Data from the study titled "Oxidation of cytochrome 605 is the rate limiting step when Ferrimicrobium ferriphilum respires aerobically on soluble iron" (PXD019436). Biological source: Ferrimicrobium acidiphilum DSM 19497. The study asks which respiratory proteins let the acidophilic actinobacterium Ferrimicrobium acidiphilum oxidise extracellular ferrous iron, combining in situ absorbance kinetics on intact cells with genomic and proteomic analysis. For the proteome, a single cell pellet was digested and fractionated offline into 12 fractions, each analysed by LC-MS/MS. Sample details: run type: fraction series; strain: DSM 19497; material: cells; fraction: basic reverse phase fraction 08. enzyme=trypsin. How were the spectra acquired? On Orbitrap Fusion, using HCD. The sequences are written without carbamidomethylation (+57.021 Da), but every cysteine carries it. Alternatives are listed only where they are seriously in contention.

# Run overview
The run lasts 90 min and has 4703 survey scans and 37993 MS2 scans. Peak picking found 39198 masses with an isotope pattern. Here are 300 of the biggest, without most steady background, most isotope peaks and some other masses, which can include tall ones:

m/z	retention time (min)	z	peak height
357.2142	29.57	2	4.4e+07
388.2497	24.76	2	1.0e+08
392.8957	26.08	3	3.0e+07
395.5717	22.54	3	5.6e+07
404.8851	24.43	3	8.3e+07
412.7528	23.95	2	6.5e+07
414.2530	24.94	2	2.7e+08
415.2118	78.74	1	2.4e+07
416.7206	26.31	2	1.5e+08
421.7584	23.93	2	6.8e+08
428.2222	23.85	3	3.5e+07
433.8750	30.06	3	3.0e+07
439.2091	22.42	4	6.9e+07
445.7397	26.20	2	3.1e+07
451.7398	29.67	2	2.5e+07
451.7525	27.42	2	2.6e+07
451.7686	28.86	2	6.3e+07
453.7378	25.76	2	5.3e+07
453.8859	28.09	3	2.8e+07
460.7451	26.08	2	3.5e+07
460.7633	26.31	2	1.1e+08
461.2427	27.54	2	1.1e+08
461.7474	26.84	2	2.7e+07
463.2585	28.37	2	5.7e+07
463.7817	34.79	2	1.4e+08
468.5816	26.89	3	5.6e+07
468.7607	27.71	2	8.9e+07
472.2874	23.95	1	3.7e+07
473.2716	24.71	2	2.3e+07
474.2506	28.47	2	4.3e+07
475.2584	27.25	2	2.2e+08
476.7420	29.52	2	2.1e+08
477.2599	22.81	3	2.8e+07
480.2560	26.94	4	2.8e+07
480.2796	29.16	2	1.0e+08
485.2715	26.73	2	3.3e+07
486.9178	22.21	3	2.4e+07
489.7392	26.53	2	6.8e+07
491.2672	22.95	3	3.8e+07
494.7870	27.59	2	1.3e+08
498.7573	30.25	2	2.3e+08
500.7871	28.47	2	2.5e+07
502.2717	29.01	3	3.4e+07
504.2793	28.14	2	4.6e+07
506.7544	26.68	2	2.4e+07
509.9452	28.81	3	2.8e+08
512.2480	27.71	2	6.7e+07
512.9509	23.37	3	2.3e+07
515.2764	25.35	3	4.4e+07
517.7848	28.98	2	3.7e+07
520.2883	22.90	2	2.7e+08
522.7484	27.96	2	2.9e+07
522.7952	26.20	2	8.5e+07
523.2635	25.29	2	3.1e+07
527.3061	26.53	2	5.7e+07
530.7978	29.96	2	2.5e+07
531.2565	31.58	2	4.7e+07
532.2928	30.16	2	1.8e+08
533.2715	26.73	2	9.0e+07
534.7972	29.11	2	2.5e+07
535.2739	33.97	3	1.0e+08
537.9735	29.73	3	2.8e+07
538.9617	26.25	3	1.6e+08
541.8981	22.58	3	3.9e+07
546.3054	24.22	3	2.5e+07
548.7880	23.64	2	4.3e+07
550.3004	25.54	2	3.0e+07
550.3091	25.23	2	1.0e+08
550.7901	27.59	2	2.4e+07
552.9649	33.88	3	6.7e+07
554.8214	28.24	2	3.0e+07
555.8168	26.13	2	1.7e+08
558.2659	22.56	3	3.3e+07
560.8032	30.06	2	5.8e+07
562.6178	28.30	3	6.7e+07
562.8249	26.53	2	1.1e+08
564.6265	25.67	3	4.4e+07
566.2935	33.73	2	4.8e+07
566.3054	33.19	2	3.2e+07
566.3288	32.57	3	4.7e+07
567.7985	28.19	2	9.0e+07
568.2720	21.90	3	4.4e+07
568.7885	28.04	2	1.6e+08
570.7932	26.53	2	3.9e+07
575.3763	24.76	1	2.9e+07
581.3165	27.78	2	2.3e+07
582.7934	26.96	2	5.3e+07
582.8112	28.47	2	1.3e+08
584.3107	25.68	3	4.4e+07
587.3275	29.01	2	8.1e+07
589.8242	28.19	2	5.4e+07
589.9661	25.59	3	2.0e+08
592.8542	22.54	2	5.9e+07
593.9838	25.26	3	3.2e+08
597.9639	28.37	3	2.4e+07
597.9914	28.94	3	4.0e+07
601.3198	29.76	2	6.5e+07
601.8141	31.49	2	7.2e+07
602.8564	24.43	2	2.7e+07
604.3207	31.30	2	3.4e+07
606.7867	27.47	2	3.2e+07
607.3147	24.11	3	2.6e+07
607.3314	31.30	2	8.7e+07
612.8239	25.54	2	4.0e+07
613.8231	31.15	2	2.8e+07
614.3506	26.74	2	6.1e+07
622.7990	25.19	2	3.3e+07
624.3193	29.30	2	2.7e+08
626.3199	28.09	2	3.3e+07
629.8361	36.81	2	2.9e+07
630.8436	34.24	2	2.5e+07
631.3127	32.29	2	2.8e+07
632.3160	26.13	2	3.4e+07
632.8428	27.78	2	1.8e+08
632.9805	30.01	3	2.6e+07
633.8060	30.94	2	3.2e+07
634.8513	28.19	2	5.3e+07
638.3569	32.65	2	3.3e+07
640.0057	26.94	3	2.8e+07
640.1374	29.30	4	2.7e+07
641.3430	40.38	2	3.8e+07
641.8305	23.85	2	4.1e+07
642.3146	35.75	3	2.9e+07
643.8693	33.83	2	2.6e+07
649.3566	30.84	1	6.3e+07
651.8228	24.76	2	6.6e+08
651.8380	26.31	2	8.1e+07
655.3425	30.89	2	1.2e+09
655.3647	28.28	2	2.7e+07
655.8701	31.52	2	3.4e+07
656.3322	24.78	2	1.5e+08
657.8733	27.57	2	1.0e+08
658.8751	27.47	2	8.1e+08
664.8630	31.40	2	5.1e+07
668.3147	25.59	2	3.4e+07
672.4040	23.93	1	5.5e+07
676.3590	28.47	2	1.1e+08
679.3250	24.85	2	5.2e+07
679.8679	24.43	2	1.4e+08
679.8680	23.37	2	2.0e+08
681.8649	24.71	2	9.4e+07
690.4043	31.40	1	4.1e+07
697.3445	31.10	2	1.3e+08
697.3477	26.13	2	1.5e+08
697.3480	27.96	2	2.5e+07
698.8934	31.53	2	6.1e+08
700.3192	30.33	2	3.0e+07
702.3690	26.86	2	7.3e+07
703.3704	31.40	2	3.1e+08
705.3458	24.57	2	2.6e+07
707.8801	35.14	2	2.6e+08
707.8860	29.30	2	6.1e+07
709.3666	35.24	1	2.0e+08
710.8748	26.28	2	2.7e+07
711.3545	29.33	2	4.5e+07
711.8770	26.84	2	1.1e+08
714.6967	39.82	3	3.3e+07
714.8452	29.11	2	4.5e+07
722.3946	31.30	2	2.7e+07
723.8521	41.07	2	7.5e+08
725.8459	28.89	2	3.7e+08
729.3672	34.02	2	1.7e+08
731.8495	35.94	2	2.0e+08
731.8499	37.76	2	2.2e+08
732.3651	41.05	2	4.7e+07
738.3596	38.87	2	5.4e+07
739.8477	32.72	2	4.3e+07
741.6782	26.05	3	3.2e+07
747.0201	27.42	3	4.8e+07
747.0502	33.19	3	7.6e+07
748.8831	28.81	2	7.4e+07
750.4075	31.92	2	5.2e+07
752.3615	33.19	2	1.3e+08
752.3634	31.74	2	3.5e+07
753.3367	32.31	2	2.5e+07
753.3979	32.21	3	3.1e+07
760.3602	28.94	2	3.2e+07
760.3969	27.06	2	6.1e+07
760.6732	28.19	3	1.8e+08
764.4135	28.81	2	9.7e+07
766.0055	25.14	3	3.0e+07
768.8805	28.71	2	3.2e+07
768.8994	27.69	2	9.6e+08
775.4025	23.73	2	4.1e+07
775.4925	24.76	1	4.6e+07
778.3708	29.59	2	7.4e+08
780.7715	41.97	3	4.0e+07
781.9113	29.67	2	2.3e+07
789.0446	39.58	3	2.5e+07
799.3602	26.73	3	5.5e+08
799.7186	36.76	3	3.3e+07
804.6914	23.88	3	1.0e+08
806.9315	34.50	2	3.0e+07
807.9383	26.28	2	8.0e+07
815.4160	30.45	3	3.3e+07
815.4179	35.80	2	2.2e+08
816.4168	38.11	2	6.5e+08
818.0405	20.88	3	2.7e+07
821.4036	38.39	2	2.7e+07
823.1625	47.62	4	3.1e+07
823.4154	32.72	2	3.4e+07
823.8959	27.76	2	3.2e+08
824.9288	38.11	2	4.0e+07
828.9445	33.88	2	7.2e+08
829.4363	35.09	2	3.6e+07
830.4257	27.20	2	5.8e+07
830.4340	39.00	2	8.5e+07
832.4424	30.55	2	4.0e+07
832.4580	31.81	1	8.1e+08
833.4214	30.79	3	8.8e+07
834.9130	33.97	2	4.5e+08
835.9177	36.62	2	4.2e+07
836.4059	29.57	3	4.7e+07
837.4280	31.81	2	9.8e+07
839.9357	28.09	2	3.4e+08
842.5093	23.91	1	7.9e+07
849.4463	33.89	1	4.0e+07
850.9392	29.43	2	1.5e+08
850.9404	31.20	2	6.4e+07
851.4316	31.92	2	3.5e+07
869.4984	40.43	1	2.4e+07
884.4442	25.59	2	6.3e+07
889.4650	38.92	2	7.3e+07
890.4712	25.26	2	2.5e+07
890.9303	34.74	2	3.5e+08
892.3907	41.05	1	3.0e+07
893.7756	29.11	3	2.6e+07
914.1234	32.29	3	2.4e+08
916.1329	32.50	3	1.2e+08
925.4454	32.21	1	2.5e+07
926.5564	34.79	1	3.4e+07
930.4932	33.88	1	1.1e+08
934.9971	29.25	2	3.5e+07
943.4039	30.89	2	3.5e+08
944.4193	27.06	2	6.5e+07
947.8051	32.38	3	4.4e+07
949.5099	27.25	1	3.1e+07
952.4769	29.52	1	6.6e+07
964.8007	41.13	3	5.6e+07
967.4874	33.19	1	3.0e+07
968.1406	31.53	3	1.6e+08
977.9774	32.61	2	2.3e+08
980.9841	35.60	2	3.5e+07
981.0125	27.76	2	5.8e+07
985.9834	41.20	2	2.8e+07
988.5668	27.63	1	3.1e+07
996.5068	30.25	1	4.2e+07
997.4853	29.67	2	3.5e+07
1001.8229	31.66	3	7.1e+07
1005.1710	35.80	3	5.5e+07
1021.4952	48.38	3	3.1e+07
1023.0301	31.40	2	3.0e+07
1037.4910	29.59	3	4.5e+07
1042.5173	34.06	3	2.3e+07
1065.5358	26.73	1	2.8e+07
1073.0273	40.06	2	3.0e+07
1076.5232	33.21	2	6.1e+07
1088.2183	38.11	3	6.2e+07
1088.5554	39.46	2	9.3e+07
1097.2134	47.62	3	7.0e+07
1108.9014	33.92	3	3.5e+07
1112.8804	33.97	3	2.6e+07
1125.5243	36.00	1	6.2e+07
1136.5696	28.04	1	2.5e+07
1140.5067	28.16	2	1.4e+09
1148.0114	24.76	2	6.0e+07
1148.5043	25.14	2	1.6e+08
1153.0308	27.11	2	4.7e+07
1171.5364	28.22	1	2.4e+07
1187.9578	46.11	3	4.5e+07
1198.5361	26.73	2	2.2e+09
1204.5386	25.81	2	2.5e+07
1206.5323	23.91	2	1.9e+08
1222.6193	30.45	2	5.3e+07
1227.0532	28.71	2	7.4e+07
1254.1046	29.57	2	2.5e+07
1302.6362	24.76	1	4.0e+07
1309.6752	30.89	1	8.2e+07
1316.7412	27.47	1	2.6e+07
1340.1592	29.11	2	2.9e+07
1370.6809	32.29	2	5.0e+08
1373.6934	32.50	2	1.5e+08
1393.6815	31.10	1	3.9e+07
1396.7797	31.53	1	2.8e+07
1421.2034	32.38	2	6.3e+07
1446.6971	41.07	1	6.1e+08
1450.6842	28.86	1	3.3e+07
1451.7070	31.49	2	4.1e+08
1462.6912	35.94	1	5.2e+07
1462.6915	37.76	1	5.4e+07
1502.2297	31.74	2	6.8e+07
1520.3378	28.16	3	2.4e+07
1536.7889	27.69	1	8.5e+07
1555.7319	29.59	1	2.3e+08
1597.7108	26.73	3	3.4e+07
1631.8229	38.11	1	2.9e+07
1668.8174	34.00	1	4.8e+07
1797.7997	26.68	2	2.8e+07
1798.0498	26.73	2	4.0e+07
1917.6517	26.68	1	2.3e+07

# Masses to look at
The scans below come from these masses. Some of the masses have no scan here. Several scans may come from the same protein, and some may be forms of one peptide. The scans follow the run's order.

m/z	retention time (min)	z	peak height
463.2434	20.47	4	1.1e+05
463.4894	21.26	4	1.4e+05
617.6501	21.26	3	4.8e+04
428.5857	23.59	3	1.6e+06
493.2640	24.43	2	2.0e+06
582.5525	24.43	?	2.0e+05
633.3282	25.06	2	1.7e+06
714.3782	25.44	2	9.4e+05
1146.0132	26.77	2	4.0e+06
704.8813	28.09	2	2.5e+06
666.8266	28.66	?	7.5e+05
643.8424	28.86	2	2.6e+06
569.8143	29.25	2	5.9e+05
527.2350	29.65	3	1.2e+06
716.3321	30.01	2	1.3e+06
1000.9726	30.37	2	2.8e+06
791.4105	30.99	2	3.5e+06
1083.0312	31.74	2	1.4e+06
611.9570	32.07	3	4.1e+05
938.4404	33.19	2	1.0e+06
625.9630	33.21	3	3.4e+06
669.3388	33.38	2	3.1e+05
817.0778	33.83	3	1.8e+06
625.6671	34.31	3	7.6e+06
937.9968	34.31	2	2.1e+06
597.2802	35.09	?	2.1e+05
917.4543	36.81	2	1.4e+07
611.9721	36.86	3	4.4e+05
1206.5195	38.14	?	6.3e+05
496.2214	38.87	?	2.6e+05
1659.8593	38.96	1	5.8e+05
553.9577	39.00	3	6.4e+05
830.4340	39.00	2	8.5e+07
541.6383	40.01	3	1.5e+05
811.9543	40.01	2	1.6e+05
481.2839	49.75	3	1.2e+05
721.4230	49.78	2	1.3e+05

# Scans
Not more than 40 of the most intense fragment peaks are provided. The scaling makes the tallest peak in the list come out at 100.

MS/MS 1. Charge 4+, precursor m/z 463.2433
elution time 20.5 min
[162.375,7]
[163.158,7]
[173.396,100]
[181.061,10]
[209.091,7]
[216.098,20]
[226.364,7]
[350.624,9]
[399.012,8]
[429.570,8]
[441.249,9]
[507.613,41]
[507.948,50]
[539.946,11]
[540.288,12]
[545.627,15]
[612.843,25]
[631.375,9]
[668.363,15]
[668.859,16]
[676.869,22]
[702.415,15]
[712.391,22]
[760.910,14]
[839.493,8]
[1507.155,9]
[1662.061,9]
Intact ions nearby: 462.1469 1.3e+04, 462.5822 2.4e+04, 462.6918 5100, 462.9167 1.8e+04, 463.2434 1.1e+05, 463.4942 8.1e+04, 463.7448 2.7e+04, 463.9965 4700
Peptide candidates:
1) SQNPAQADKAHAEITLR, probability 90%
From: Ribosome hibernation promoting factor (hpf, A0A0D8FUW9)
Fragment ions:
216.098 b2
507.613 y14³⁺
507.948 y14³⁺ M+1
545.627 y15³⁺
612.843 y11²⁺
631.375 y5
668.363 y12-NH3²⁺
668.859 y12-NH3²⁺ M+1
676.869 y12²⁺
702.415 y6
712.391 y13²⁺
760.910 y14²⁺

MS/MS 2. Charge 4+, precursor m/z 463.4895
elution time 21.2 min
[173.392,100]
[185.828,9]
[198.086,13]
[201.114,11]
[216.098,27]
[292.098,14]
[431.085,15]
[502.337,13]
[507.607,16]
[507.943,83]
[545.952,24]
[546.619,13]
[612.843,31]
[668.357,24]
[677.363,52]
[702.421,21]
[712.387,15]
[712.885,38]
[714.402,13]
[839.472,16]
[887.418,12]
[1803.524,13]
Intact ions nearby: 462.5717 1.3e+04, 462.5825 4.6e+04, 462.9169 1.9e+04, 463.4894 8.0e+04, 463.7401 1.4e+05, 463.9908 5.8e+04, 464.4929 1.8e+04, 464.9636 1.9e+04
Compared with scan 1, this peptide measures about 0.98 Da heavier. Recurring here: that scan's b2, y6 and y11²⁺. Shifted by that mass, divided by the ion's charge: scan 1's y12²⁺ to 677.363, y13²⁺ to 712.885, y14³⁺ to 507.943, y15³⁺ to 545.952.
Peptide candidates:
1) SQNPAQ(deam)ADKAHAEITLR, probability 95%
From: Ribosome hibernation promoting factor (hpf, A0A0D8FUW9)
Fragment ions:
198.086 b2-H2O
216.098 b2
502.337 y4
507.943 y14³⁺
545.952 y15³⁺
612.843 y11²⁺
668.357 y12-H2O²⁺
677.363 y12²⁺
702.421 y6
712.885 y13²⁺
839.472 y7

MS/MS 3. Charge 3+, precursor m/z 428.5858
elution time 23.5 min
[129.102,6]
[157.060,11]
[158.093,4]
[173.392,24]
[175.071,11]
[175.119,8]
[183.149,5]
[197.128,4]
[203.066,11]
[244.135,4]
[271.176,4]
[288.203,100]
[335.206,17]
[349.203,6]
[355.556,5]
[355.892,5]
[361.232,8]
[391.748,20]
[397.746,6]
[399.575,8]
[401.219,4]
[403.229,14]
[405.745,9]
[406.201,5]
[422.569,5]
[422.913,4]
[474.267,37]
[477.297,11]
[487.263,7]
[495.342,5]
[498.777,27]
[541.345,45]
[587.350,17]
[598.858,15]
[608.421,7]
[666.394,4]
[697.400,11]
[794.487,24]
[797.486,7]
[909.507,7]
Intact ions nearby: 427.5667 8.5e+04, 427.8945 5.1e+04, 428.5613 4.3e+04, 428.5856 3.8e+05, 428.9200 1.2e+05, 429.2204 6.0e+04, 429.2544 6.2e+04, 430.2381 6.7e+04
Peptide candidates:
1) SDKRPLLADLR, probability 99%
From: Replicative DNA helicase (dnaB, A0A0D8FY36)
Fragment ions:
158.093 y1-NH3
175.071 a2
175.119 y1
203.066 b2
244.135 b4²⁺
271.176 y2-NH3
288.203 y2
349.203 b6²⁺
361.232 y9³⁺
399.575 y10³⁺
403.229 y3
405.745 b7²⁺
422.913 precursor-NH3³⁺
474.267 y4
477.297 y8²⁺
487.263 b4
495.342 KRPL internal
498.777 b9²⁺
541.345 y9²⁺
587.350 y5
598.858 y10²⁺
697.400 b6
797.486 y7

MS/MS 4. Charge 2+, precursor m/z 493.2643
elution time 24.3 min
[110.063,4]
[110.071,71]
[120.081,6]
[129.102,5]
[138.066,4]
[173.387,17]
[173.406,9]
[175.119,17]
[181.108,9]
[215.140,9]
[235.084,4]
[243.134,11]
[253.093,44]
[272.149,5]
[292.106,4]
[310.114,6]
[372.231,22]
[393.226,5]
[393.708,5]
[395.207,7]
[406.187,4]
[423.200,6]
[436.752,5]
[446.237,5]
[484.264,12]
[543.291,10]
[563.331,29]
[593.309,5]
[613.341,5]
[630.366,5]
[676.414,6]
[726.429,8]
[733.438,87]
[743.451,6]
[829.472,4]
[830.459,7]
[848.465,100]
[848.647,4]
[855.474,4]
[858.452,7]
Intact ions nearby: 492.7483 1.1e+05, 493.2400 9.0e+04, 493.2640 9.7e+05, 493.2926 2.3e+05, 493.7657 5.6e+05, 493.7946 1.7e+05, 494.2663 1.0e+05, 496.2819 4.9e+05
Peptide candidates:
1) HDGIAVFAR, probability 99%
From: Adenosylhomocysteinase (ahcY, A0A0D8FXT6)
Fragment ions:
110.071 imm H
120.081 imm F
175.119 y1
235.084 b2-H2O
253.093 b2
292.106 b3-H2O
310.114 b3
393.226 y3
395.207 a4
423.200 b4
484.264 precursor-H2O²⁺
563.331 y5
593.309 b6
676.414 y6
733.438 y7
830.459 y8-H2O
848.465 y8

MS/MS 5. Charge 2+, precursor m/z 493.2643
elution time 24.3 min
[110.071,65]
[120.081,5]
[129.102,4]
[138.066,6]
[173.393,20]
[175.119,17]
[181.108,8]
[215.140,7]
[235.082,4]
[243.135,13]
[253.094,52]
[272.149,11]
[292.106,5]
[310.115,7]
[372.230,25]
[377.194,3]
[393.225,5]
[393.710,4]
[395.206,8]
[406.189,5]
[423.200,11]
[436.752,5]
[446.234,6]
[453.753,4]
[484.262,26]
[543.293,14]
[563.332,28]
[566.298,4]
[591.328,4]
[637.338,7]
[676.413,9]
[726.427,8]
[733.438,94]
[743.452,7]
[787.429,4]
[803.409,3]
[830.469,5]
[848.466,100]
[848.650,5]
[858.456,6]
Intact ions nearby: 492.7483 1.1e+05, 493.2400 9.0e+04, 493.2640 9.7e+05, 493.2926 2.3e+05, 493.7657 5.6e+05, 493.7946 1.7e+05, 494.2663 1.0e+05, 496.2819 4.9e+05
Same precursor as scan 4 and at about the same time. Recurring here: that scan's b3, b4, y1, y3, y5, y6, y7 and y8.
Peptide candidates:
1) HDGIAVFAR, probability 99%
From: Adenosylhomocysteinase (ahcY, A0A0D8FXT6)
Fragment ions:
110.071 imm H
120.081 imm F
175.119 y1
235.082 b2-H2O
253.094 b2
292.106 b3-H2O
310.115 b3
393.225 y3
395.206 a4
423.200 b4
484.262 precursor-H2O²⁺
563.332 y5
676.413 y6
733.438 y7
848.466 y8

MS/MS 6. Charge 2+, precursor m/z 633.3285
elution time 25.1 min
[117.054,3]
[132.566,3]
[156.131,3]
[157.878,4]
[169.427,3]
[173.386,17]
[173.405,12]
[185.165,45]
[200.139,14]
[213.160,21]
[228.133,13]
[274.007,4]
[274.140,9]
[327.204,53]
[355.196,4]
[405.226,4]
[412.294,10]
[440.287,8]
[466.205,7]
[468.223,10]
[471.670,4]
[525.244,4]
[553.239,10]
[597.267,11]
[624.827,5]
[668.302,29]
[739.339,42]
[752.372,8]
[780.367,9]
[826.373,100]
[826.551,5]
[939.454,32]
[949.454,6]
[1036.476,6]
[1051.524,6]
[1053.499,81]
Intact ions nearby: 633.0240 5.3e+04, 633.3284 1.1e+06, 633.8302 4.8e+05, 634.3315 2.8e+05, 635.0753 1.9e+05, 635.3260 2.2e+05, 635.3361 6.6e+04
Peptide candidates:
1) LVNLSAAEGHPAS, probability 99%
From: Adenosylhomocysteinase (ahcY, A0A0D8FXT6)
Fragment ions:
185.165 a2
200.139 NL-CO internal
213.160 b2
228.133 NL internal
274.140 y3
327.204 b3
412.294 a4
440.287 b4
468.223 y5
597.267 y6
668.302 y7
739.339 y8
826.373 y9
939.454 y10
1036.476 y11-NH3
1053.499 y11

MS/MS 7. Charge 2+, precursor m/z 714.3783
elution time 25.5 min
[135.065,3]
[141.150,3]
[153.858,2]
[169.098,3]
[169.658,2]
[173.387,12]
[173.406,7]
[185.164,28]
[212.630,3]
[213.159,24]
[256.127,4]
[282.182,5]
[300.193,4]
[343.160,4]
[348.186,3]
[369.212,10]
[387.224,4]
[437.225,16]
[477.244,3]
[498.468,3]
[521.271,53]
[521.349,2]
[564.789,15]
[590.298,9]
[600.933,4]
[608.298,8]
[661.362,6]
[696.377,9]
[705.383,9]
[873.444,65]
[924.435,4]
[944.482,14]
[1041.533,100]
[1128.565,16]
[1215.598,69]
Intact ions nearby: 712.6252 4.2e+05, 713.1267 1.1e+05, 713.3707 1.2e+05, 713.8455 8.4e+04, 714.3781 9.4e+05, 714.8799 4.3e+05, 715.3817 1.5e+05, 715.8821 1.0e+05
Peptide candidates:
1) LVSSPAPDALASGSR, probability 99%
From: Arsenical pump-driving ATPase (arsA2, A0A0D8FV08)
Fragment ions:
169.098 PA internal
185.164 a2
213.159 b2
282.182 b3-H2O
300.193 b3
343.160 SSPA internal
369.212 b4-H2O
387.224 b4
437.225 y9²⁺
477.244 y5
521.271 y11²⁺
564.789 y12²⁺
608.298 y13²⁺
661.362 y7
873.444 y9
944.482 y10
1041.533 y11
1128.565 y12
1215.598 y13

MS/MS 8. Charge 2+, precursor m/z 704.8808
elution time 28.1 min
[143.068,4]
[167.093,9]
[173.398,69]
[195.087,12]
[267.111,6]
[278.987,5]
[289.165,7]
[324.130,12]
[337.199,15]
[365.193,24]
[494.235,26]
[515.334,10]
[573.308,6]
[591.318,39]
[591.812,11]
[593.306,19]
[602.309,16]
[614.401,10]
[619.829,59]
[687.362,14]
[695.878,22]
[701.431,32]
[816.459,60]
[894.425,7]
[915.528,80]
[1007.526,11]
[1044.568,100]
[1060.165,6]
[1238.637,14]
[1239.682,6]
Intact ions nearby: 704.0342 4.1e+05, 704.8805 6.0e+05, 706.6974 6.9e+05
Peptide candidates:
1) GIGHEVDSVLINR, probability 99%
From: Arsenical pump-driving ATPase (arsA2, A0A0D8FV08)
Fragment ions:
167.093 GH-CO internal
195.087 GH internal
267.111 HE internal
289.165 y2
324.130 GHE internal
337.199 a4
365.193 b4
494.235 b5
515.334 y4
591.318 y10²⁺
593.306 b6
614.401 y5
619.829 y11²⁺
695.878 precursor-H2O²⁺
701.431 y6
816.459 y7
894.425 b9
915.528 y8
1007.526 b10
1044.568 y9
1238.637 y11

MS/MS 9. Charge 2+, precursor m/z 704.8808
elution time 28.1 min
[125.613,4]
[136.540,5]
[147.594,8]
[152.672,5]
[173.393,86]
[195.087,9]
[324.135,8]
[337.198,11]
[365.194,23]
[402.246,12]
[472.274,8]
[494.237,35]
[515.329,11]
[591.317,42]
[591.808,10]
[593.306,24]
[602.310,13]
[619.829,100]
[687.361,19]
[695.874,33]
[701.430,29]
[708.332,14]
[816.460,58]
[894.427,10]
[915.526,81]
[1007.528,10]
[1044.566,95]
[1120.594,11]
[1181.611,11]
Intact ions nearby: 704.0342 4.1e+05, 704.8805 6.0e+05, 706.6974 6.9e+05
The same precursor as scan 8 and at about the same time. Recurring here: scan 8's b10, y4, y6, y7, y8, y9, y10²⁺ and y11²⁺.
Peptide candidates:
1) GIGHEVDSVLINR, probability 99%
From: Arsenical pump-driving ATPase (arsA2, A0A0D8FV08)
Fragment ions:
195.087 GH internal
337.198 a4
365.194 b4
402.246 y3
494.237 b5
515.329 y4
591.317 y10²⁺
593.306 b6
619.829 y11²⁺
695.874 precursor-H2O²⁺
701.430 y6
708.332 b7
816.460 y7
894.427 b9
915.526 y8
1007.528 b10
1044.566 y9
1120.594 b11

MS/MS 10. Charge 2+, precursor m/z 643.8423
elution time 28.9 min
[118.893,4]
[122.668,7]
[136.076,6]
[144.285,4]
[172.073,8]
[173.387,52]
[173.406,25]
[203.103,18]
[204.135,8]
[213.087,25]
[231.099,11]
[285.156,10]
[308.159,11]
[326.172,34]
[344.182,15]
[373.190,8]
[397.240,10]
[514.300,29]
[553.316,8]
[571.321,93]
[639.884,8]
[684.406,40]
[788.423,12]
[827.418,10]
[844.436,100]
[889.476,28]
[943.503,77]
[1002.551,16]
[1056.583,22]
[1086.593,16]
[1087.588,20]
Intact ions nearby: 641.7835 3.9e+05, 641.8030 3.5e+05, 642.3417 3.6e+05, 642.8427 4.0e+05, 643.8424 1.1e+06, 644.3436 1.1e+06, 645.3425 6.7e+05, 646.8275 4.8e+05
Peptide candidates:
1) ETIVCIGPGGVGK, probability 99%
From: Arsenical pump-driving ATPase (arsA2, A0A0D8FV08)
Fragment ions:
203.103 a2
204.135 y2
213.087 b2-H2O
231.099 b2
326.172 b3-H2O
344.182 b3
373.190 IVC internal
514.300 y6
571.321 y7
684.406 y8
827.418 y9-NH3
844.436 y9
943.503 y10
1056.583 y11

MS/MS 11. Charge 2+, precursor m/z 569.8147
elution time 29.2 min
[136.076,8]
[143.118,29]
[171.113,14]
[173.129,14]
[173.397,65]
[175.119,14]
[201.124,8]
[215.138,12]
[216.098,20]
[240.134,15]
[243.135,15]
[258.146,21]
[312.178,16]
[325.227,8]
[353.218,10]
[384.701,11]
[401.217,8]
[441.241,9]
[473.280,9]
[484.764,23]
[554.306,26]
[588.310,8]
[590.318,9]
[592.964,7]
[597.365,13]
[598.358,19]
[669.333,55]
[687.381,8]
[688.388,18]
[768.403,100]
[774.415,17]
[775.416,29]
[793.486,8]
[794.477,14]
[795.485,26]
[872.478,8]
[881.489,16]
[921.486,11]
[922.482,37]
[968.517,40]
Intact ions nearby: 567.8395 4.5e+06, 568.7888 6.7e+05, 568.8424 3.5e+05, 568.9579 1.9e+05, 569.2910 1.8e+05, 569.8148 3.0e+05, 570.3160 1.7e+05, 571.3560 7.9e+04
Peptide candidates:
1) GLSIVDLEHR, probability 99%
From: HTH-type transcriptional repressor YvoA (yvoA, A0A0D8FV31)
Fragment ions:
143.118 a2
171.113 b2
173.129 LS-CO internal
175.119 y1
201.124 LS internal
215.138 LE-CO internal
240.134 b3-H2O
243.135 LE internal
258.146 b3
312.178 y2
353.218 b4-H2O
384.701 y6²⁺
484.764 y8²⁺
554.306 y4
669.333 y5
768.403 y6
881.489 y7
968.517 y8

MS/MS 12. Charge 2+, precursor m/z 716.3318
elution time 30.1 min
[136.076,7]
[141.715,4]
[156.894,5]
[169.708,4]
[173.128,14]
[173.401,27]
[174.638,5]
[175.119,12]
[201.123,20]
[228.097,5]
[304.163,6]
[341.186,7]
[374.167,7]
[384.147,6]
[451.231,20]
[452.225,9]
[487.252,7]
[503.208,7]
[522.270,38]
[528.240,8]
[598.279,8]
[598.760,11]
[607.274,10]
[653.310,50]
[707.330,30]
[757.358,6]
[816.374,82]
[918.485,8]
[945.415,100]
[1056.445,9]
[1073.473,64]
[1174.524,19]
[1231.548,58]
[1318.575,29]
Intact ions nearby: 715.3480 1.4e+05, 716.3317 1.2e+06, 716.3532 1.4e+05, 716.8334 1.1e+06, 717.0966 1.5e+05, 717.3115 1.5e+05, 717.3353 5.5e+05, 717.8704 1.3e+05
Peptide candidates:
1) LSGTQEYMAFER, probability 99%
From: Arsenical pump-driving ATPase (arsA2, A0A0D8FV08)
Fragment ions:
136.076 imm Y
173.128 a2
175.119 y1
201.123 b2
304.163 y2
341.186 b4-H2O
374.167 SGTQ internal
451.231 y3
487.252 b5
522.270 y4
528.240 y8-H2O²⁺
598.279 b6-H2O
607.274 y10-H2O²⁺
653.310 y5
707.330 precursor-H2O²⁺
816.374 y6
945.415 y7
1056.445 y8-NH3
1073.473 y8
1174.524 y9
1231.548 y10
1318.575 y11

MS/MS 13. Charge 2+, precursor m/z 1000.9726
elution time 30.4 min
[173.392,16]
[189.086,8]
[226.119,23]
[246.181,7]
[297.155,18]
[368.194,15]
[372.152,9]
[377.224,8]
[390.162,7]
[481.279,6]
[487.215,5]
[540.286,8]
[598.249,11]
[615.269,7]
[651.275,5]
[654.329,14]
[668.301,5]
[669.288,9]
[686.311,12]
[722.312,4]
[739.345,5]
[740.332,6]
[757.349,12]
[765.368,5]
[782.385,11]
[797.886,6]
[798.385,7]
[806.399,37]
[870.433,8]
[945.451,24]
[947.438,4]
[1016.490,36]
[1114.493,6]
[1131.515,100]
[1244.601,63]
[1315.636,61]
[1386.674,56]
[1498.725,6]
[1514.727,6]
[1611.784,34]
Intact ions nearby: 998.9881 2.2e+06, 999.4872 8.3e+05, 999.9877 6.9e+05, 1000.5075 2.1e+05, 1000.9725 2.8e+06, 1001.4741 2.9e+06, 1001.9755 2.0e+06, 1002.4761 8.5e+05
Peptide candidates: none found

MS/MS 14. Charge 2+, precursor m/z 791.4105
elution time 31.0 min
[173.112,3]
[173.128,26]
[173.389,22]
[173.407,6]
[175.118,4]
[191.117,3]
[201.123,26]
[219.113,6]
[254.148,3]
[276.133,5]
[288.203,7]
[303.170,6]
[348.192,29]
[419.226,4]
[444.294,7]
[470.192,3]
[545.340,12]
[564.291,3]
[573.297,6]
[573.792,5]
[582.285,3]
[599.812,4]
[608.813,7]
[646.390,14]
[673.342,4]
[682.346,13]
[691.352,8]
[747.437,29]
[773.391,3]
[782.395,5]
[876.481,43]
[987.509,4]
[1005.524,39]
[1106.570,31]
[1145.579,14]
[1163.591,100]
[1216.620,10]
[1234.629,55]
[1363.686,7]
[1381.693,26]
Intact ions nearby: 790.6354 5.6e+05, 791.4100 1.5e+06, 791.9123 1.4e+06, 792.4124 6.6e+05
Peptide candidates:
1) SIFAGTEETTTGVIR, probability 99%
From: Adenosylhomocysteinase (ahcY, A0A0D8FXT6)
Fragment ions:
173.128 a2
175.118 y1
191.117 FA-CO internal
201.123 b2
219.113 FA internal
276.133 FAG internal
288.203 y2
348.192 b3
419.226 b4
444.294 y4
545.340 y5
573.297 y11-H2O²⁺
573.792 y11-NH3²⁺
608.813 y12-H2O²⁺
646.390 y6
682.346 y13-H2O²⁺
691.352 y13²⁺
747.437 y7
876.481 y8
987.509 y9-H2O
1005.524 y9
1106.570 y10
1145.579 y11-H2O
1163.591 y11
1216.620 y12-H2O
1234.629 y12
1363.686 y13-H2O
1381.693 y13

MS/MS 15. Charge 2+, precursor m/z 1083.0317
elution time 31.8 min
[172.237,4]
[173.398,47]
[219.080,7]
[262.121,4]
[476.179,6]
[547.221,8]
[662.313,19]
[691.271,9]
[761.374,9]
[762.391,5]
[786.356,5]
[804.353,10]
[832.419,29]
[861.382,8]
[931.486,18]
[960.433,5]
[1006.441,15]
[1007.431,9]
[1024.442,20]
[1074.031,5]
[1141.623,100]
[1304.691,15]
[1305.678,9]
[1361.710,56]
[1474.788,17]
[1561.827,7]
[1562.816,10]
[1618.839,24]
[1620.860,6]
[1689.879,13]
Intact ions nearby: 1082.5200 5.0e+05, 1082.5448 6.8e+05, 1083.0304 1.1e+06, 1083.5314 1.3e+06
Peptide candidates:
1) AM(ox)EQAGSLGYPIVAVNDANTK, probability 99%
From: Adenosylhomocysteinase (ahcY, A0A0D8FXT6)
Fragment ions:
219.080 b2
476.179 b4
547.221 b5
662.313 y6
691.271 b7
761.374 y7
786.356 b8-H2O
804.353 b8
832.419 y8
861.382 b9
931.486 y9
1006.441 b10-H2O
1007.431 b10-NH3
1024.442 b10
1074.031 precursor-H2O²⁺
1141.623 y11
1304.691 y12
1361.710 y13
1474.788 y14
1561.827 y15
1618.839 y16
1689.879 y17

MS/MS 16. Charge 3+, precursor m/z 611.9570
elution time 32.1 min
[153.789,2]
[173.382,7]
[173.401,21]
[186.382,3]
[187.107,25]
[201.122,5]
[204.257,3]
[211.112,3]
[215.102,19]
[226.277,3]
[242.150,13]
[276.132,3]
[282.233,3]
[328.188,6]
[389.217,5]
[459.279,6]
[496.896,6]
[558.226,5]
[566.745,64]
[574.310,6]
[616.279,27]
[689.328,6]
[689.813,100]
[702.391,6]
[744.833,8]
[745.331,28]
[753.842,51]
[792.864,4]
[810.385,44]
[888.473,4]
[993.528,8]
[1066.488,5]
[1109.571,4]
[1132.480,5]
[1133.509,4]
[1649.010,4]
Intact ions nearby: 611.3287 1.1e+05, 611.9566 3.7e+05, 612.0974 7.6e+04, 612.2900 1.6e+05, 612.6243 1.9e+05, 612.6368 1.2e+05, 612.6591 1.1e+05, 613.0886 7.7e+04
Peptide candidates:
1) DVLQFVPCADDDAGRR, probability 99%
From: L-glutamate gamma-semialdehyde dehydrogenase (rocA1, A0A0D8FXG3)
Fragment ions:
187.107 a2
215.102 b2
242.150 LQ internal
328.188 b3
389.217 LQF internal
459.279 y4
558.226 y10-NH3²⁺
566.745 y10²⁺
574.310 y5
616.279 y11²⁺
689.328 y6
689.813 y12²⁺
744.833 y13-H2O²⁺
745.331 y13-NH3²⁺
753.842 y13²⁺
810.385 y14²⁺
1132.480 y10

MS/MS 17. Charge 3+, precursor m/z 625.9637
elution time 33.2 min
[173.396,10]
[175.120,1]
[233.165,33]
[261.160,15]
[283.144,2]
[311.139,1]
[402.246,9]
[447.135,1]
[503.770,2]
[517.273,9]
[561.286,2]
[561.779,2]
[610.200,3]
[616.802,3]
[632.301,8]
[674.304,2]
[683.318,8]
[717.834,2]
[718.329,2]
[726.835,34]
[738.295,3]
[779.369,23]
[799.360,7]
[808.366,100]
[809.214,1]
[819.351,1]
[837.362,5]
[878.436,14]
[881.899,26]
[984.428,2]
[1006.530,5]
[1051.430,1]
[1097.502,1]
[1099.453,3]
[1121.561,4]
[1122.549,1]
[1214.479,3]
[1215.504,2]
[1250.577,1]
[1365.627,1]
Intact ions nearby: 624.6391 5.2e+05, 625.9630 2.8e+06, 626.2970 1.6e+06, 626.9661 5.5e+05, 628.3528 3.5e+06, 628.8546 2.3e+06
Peptide candidates:
1) LFYSDEDKVFDDGGLR, probability 99%
From: Putative glycosyltransferase EpsE (epsE2, A0A0D8FY87)
Fragment ions:
175.120 y1
233.165 a2
261.160 b2
283.144 FY-CO internal
311.139 FY internal
402.246 y4
447.135 SDED internal
503.770 y9²⁺
517.273 y5
561.286 y10²⁺
616.802 y11-H2O²⁺
632.301 y6
683.318 y12²⁺
717.834 y13-H2O²⁺
718.329 y13-H2O²⁺ M+1
726.835 y13²⁺
779.369 y7
799.360 y14-H2O²⁺
808.366 y14²⁺
878.436 y8
881.899 y15²⁺
1006.530 y9
1121.561 y10
1365.627 y12

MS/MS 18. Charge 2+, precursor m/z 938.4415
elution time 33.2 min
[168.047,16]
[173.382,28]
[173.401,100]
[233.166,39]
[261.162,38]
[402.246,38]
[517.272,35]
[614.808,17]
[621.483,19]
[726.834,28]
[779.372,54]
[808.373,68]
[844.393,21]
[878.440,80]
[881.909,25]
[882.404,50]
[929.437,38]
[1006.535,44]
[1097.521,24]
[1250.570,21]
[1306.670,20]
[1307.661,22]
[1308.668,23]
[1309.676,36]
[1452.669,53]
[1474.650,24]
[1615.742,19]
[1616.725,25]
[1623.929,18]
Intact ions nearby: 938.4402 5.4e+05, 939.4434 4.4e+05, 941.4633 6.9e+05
The same neutral mass as scan 17, in a different charge state and at about the same time. Shared peaks include scan 17's y4, y5, y7, y8, y9, y13²⁺, y14²⁺ and y15²⁺.
Peptide candidates:
1) LFYSDEDKVFDDGGLR, probability 99%
From: Putative glycosyltransferase EpsE (epsE2, A0A0D8FY87)
Fragment ions:
233.166 a2
261.162 b2
402.246 y4
517.272 y5
726.834 y13²⁺
779.372 y7
808.373 y14²⁺
878.440 y8
881.909 y15²⁺
882.404 y15²⁺ M+1
929.437 precursor-H2O²⁺
1006.535 y9
1097.521 b9
1452.669 y13
1474.650 b12
1615.742 y14

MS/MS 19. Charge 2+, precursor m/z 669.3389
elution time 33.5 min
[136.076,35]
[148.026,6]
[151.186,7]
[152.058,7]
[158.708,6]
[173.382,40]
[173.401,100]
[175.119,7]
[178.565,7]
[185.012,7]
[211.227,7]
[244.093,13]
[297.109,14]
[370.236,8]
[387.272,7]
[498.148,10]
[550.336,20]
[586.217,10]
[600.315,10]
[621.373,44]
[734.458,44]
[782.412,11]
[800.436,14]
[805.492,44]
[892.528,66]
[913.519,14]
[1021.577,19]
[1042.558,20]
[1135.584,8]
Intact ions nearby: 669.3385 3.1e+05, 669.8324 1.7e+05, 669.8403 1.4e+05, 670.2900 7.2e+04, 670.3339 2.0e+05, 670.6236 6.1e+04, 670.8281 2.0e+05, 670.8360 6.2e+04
Peptide candidates:
1) SDNESAIAYLVR, probability 99%
From: L-glutamate gamma-semialdehyde dehydrogenase (rocA1, A0A0D8FXG3)
Fragment ions:
136.076 imm Y
175.119 y1
244.093 NE internal
387.272 y3
550.336 y4
586.217 b6-H2O
621.373 y5
734.458 y6
805.492 y7
892.528 y8
1021.577 y9

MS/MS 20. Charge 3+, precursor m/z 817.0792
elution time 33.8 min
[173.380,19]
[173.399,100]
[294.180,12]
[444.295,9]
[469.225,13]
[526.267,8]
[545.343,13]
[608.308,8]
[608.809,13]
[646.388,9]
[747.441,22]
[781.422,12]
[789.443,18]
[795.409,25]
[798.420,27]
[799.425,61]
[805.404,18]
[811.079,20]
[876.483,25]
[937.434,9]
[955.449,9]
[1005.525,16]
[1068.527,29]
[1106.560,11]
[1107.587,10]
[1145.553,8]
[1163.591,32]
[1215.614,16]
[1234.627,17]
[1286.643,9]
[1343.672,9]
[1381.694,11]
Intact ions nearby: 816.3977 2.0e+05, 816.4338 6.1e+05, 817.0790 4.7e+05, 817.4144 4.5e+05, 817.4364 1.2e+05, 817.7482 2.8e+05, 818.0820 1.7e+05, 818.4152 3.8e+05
Against scan 14, the neutral mass is about 867.41 Da heavier. The peaks in common include that scan's y6, y7, y8, y9, y10, y11, y12 and y13. Moved by the same mass: that scan's b2 to 1068.527 (b9 here), b3 to 1215.614 (b10 here), b4 to 1286.643 (b11 here).
Peptide candidates:
1) ERPEQVESIFAGTEETTTGVIR, probability 99%
From: Adenosylhomocysteinase (ahcY, A0A0D8FXT6)
Fragment ions:
444.295 y4
469.225 b8-H2O²⁺
545.343 y5
608.308 b10²⁺
608.809 y12-H2O²⁺
646.388 y6
747.441 y7
811.079 precursor-H2O³⁺
876.483 y8
937.434 b8-H2O
955.449 b8
1005.525 y9
1068.527 b9
1106.560 y10
1163.591 y11
1215.614 b10
1234.627 y12
1286.643 b11
1343.672 b12
1381.694 y13

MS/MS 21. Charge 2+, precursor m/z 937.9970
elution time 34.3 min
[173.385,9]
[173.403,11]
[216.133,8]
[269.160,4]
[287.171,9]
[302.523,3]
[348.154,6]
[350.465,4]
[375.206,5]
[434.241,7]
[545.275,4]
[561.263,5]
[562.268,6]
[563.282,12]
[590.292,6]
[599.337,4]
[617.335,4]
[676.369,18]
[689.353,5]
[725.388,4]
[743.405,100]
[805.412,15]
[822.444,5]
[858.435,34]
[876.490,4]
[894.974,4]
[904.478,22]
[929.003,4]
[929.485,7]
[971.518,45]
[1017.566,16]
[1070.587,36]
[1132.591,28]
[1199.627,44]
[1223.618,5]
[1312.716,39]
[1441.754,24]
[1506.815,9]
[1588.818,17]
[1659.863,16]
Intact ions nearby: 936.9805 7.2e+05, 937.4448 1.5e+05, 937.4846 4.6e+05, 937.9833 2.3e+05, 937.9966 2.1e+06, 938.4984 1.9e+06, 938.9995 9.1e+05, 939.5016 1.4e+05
Peptide candidates:
1) SKAFELEVLDPETAAVR, probability 99%
From: Ribosome hibernation promoting factor (hpf, A0A0D8FUW9)
Fragment ions:
216.133 b2
269.160 b3-H2O
287.171 b3
348.154 AFE internal
434.241 b4
545.275 b5-H2O
563.282 b5
676.369 b6
725.388 y7-H2O
743.405 y7
805.412 b7
858.435 y8
876.490 a8
904.478 b8
929.003 precursor-H2O²⁺
929.485 precursor-NH3²⁺
971.518 y9
1017.566 b9
1070.587 y10
1132.591 b10
1199.627 y11
1312.716 y12
1441.754 y13
1588.818 y14
1659.863 y15

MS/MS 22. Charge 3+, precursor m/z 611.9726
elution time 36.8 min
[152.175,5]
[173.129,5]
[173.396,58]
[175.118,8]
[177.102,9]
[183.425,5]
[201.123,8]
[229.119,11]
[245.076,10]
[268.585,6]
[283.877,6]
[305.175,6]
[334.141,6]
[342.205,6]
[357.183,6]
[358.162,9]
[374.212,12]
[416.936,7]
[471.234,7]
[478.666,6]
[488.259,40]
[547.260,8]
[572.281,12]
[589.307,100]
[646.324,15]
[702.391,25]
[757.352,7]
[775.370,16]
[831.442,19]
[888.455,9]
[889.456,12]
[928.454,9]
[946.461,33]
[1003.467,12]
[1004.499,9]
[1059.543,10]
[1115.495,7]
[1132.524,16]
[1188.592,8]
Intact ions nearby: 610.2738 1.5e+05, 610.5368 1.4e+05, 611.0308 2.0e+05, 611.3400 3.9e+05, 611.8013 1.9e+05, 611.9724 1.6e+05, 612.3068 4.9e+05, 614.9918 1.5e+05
Peptide candidates:
1) LSSMQVEIDELTNAQR, probability 99%
From: Adenosylhomocysteinase (ahcY, A0A0D8FXT6)
Fragment ions:
173.129 a2
175.118 y1
201.123 b2
229.119 VE internal
245.076 DE internal
342.205 VEI internal
357.183 y3-NH3
358.162 EID internal
374.212 y3
471.234 y4-NH3
488.259 y4
547.260 b5
572.281 y5-NH3
589.307 y5
646.324 b6
702.391 y6
757.352 b7-H2O
775.370 b7
831.442 y7
888.455 b8
928.454 y8-H2O
946.461 y8
1003.467 b9
1059.543 y9
1115.495 b10-NH3
1132.524 b10
1188.592 y10

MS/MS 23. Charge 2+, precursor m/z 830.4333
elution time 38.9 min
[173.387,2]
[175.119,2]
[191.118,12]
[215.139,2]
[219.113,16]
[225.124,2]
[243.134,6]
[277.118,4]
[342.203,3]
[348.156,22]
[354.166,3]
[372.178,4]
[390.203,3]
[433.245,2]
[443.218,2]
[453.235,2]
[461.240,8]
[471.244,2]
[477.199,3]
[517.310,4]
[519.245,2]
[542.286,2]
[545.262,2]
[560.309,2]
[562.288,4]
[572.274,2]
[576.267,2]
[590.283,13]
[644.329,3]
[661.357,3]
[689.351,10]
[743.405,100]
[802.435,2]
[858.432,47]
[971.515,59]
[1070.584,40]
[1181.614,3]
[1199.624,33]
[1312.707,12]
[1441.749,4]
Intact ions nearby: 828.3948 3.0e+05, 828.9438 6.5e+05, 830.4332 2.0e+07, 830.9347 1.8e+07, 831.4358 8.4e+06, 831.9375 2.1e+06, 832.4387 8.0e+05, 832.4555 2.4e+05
Relative to scan 21, this peptide measures about 215.13 Da lighter. The peaks in common include that scan's y7, y8, y9, y10, y11, y12 and y13. Shifted by that mass: scan 21's b4 to 219.113 (b2 here), b5 to 348.156 (b3 here), b6 to 461.240 (b4 here), b7 to 590.283 (b5 here), b8 to 689.351 (b6 here).
Peptide candidates:
1) AFELEVLDPETAAVR, probability 99%
From: Ribosome hibernation promoting factor (hpf, A0A0D8FUW9)
Fragment ions:
175.119 y1
191.118 a2
215.139 EL-CO internal
219.113 b2
225.124 EL-H2O internal
243.134 EL internal
277.118 FE internal
342.203 LEV internal
348.156 b3
354.166 ELE-H2O internal
372.178 ELE internal
390.203 FEL internal
433.245 a4
461.240 b4
471.244 ELEV internal
517.310 y5
519.245 FELE internal
562.288 a5
572.274 b5-H2O
590.283 b5
661.357 a6
689.351 b6
743.405 y7
802.435 b7
858.432 y8
971.515 y9
1070.584 y10
1181.614 y11-H2O
1199.624 y11
1312.707 y12
1441.749 y13

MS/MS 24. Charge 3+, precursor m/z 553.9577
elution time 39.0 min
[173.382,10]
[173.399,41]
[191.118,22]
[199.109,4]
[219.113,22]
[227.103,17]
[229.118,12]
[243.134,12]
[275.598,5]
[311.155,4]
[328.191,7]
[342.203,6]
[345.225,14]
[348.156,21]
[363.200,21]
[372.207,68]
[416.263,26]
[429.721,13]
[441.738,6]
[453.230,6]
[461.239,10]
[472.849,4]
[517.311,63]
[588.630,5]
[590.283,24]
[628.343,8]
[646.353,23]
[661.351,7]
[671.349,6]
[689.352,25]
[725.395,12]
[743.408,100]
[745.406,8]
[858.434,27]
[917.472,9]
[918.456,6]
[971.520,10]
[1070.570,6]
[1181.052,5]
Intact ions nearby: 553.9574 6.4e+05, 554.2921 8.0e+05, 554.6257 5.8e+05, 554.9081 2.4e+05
Same neutral mass as scan 23, in a different charge state and at about the same time. The peaks in common include that scan's b3, b4, b5, b6, y5, y7, y8 and y9.
Peptide candidates:
1) AFELEVLDPETAAVR, probability 99%
From: Ribosome hibernation promoting factor (hpf, A0A0D8FUW9)
Fragment ions:
191.118 a2
199.109 PE-CO internal
219.113 b2
227.103 PE internal
229.118 EV internal
243.134 EL internal
342.203 LEV internal
345.225 y3
348.156 b3
363.200 y7-H2O²⁺
372.207 y7²⁺
416.263 y4
429.721 y8²⁺
461.239 b4
517.311 y5
590.283 b5
628.343 y6-H2O
646.353 y6
689.352 b6
725.395 y7-H2O
743.408 y7
858.434 y8
917.472 b8
971.520 y9

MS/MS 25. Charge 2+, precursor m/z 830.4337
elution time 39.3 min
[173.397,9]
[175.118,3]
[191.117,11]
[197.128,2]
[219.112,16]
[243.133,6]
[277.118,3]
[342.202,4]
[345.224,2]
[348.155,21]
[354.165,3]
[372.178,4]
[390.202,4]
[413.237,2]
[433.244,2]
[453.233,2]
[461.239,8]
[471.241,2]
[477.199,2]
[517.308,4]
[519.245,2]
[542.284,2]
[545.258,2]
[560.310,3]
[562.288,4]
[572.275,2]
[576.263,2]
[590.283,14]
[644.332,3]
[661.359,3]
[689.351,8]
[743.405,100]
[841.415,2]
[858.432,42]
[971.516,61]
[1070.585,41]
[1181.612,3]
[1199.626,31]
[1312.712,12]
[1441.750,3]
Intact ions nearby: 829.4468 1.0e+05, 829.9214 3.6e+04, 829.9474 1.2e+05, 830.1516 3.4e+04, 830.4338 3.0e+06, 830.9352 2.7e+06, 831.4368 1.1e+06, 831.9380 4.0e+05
The same precursor as scan 23 and at about the same time. Recurring here: that scan's y5, y7, y8, y9, y10, y11, y12 and y13.
Peptide candidates:
1) AFELEVLDPETAAVR, probability 99%
From: Ribosome hibernation promoting factor (hpf, A0A0D8FUW9)
Fragment ions:
175.118 y1
191.117 a2
219.112 b2
243.133 EL internal
277.118 FE internal
342.202 LEV internal
345.224 y3
348.155 b3
354.165 ELE-H2O internal
372.178 ELE internal
390.202 FEL internal
433.244 a4
461.239 b4
517.308 y5
519.245 FELE internal
562.288 a5
572.275 b5-H2O
590.283 b5
661.359 a6
689.351 b6
743.405 y7
858.432 y8
971.516 y9
1070.585 y10
1181.612 y11-H2O
1199.626 y11
1312.712 y12
1441.750 y13

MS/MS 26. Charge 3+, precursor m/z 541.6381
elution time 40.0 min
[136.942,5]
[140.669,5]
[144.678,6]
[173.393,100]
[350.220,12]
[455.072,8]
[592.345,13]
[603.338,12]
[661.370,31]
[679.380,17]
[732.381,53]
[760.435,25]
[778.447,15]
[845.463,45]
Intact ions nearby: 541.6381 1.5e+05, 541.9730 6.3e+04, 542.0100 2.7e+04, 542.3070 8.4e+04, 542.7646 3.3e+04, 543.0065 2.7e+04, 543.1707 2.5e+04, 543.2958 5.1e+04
Peptide candidates:
1) HLVIESVIEDIEVK, probability 90%
From: 3-hydroxybutyryl-CoA dehydrogenase (fadB22, A0A0D8FUY7)
Fragment ions:
350.220 b3
592.345 b5
603.338 y5
661.370 b6-H2O
679.380 b6
732.381 y6
760.435 b7-H2O
778.447 b7
845.463 y7

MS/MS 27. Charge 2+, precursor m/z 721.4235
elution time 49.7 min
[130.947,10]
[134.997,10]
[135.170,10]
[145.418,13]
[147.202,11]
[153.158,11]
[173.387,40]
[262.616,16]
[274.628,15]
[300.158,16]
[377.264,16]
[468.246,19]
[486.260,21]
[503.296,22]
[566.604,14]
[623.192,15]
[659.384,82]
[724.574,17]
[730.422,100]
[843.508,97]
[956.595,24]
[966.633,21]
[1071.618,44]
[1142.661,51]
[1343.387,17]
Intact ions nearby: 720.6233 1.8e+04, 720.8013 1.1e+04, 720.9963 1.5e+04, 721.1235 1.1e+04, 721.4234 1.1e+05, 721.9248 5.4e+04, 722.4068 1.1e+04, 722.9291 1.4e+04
Peptide candidates:
1) VSIADILAGVISQR, probability 99%
From: Twitching mobility protein (pilT1, A0A0D8FYA7)
Fragment ions:
300.158 IAD internal
468.246 b5-H2O
486.260 b5
503.296 y4
659.384 y6
730.422 y7
843.508 y8
956.595 y9
1071.618 y10
1142.661 y11

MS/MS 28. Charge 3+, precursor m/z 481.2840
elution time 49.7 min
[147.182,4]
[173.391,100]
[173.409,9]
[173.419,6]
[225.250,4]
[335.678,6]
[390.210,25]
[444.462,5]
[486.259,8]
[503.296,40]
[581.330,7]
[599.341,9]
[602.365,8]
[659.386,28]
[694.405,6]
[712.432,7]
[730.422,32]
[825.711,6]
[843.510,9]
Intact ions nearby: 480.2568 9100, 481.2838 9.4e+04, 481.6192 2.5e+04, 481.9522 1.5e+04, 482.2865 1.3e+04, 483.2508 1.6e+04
Same neutral mass as scan 27, at another charge and at about the same time. The peaks in common include scan 27's b5, y4, y6, y7 and y8.
Peptide candidates:
1) VSIADILAGVISQR, probability 99%
From: Twitching mobility protein (pilT1, A0A0D8FYA7)
Fragment ions:
390.210 y3
486.259 b5
503.296 y4
581.330 b6-H2O
599.341 b6
602.365 y5
659.386 y6
712.432 b7
730.422 y7
843.510 y8

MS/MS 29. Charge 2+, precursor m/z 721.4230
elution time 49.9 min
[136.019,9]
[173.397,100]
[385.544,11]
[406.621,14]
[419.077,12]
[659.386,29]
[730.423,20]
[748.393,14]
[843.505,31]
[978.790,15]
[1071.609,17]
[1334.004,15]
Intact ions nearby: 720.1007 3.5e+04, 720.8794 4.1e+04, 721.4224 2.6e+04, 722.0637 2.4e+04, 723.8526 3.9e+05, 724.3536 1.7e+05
The same precursor as scan 27 and at about the same time. Recurring here: that scan's y6, y7, y8 and y10.
Peptide candidates:
1) VSIADILAGVISQR, probability 90%
From: Twitching mobility protein (pilT1, A0A0D8FYA7)
Fragment ions:
659.386 y6
730.423 y7
843.505 y8
1071.609 y10

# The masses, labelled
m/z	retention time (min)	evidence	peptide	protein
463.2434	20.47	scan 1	SQNPAQADKAHAEITLR	hpf
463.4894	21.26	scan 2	SQNPAQ(deam)ADKAHAEITLR	hpf
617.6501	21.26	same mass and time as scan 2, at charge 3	SQNPAQ(deam)ADKAHAEITLR	hpf
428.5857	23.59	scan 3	SDKRPLLADLR	dnaB
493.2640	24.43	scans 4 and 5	HDGIAVFAR	ahcY
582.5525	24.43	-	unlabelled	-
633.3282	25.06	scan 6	LVNLSAAEGHPAS	ahcY
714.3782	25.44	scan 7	LVSSPAPDALASGSR	arsA2
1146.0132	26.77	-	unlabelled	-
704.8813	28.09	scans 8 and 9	GIGHEVDSVLINR	arsA2
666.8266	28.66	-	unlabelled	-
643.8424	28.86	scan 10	ETIVCIGPGGVGK	arsA2
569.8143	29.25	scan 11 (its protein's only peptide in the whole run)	GLSIVDLEHR	yvoA (rests on one peptide)
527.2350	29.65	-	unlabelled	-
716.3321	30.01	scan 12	LSGTQEYMAFER	arsA2
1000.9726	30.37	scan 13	unlabelled	-
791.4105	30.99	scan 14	SIFAGTEETTTGVIR	ahcY
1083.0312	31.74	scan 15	AM(ox)EQAGSLGYPIVAVNDANTK	ahcY
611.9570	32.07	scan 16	DVLQFVPCADDDAGRR	rocA1
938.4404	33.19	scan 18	LFYSDEDKVFDDGGLR	epsE2
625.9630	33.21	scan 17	LFYSDEDKVFDDGGLR	epsE2
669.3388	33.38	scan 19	SDNESAIAYLVR	rocA1
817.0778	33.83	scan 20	ERPEQVESIFAGTEETTTGVIR	ahcY
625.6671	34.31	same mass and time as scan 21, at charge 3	SKAFELEVLDPETAAVR	hpf
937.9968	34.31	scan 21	SKAFELEVLDPETAAVR	hpf
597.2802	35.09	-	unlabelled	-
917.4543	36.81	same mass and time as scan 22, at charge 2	LSSMQVEIDELTNAQR	ahcY
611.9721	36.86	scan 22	LSSMQVEIDELTNAQR	ahcY
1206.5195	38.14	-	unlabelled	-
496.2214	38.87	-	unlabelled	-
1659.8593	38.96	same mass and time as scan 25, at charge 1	AFELEVLDPETAAVR	hpf
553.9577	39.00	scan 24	AFELEVLDPETAAVR	hpf
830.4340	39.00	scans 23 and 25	AFELEVLDPETAAVR	hpf
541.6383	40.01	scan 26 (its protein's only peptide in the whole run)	HLVIESVIEDIEVK	fadB22 (rests on one peptide)
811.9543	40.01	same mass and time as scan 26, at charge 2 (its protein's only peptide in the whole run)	HLVIESVIEDIEVK	fadB22 (rests on one peptide)
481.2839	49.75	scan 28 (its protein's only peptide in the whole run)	VSIADILAGVISQR	pilT1 (rests on one peptide)
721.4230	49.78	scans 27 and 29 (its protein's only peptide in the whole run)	VSIADILAGVISQR	pilT1 (rests on one peptide)

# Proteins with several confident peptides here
- Scans 1, 2, 21, 23, 24 and 25: 3 peptides of Ribosome hibernation promoting factor (hpf, A0A0D8FUW9). These scans cover residues 44-60 and 125-141 of its 183 residues.
- Scans 4, 5, 6, 14, 15, 20 and 22: 6 peptides of Adenosylhomocysteinase (ahcY, A0A0D8FXT6). These scans cover residues 91-99, 136-157, 160-180, 344-356 and 399-414 of its 425 residues.
- Scans 7, 8, 9, 10 and 12: 4 peptides of Arsenical pump-driving ATPase (arsA2, A0A0D8FV08). These scans cover residues 16-28, 121-132, 245-259 and 266-278 of its 361 residues.
- Scans 16 and 19: 2 peptides of L-glutamate gamma-semialdehyde dehydrogenase (rocA1, A0A0D8FXG3). These scans cover residues 399-410 and 692-707 of its 1148 residues.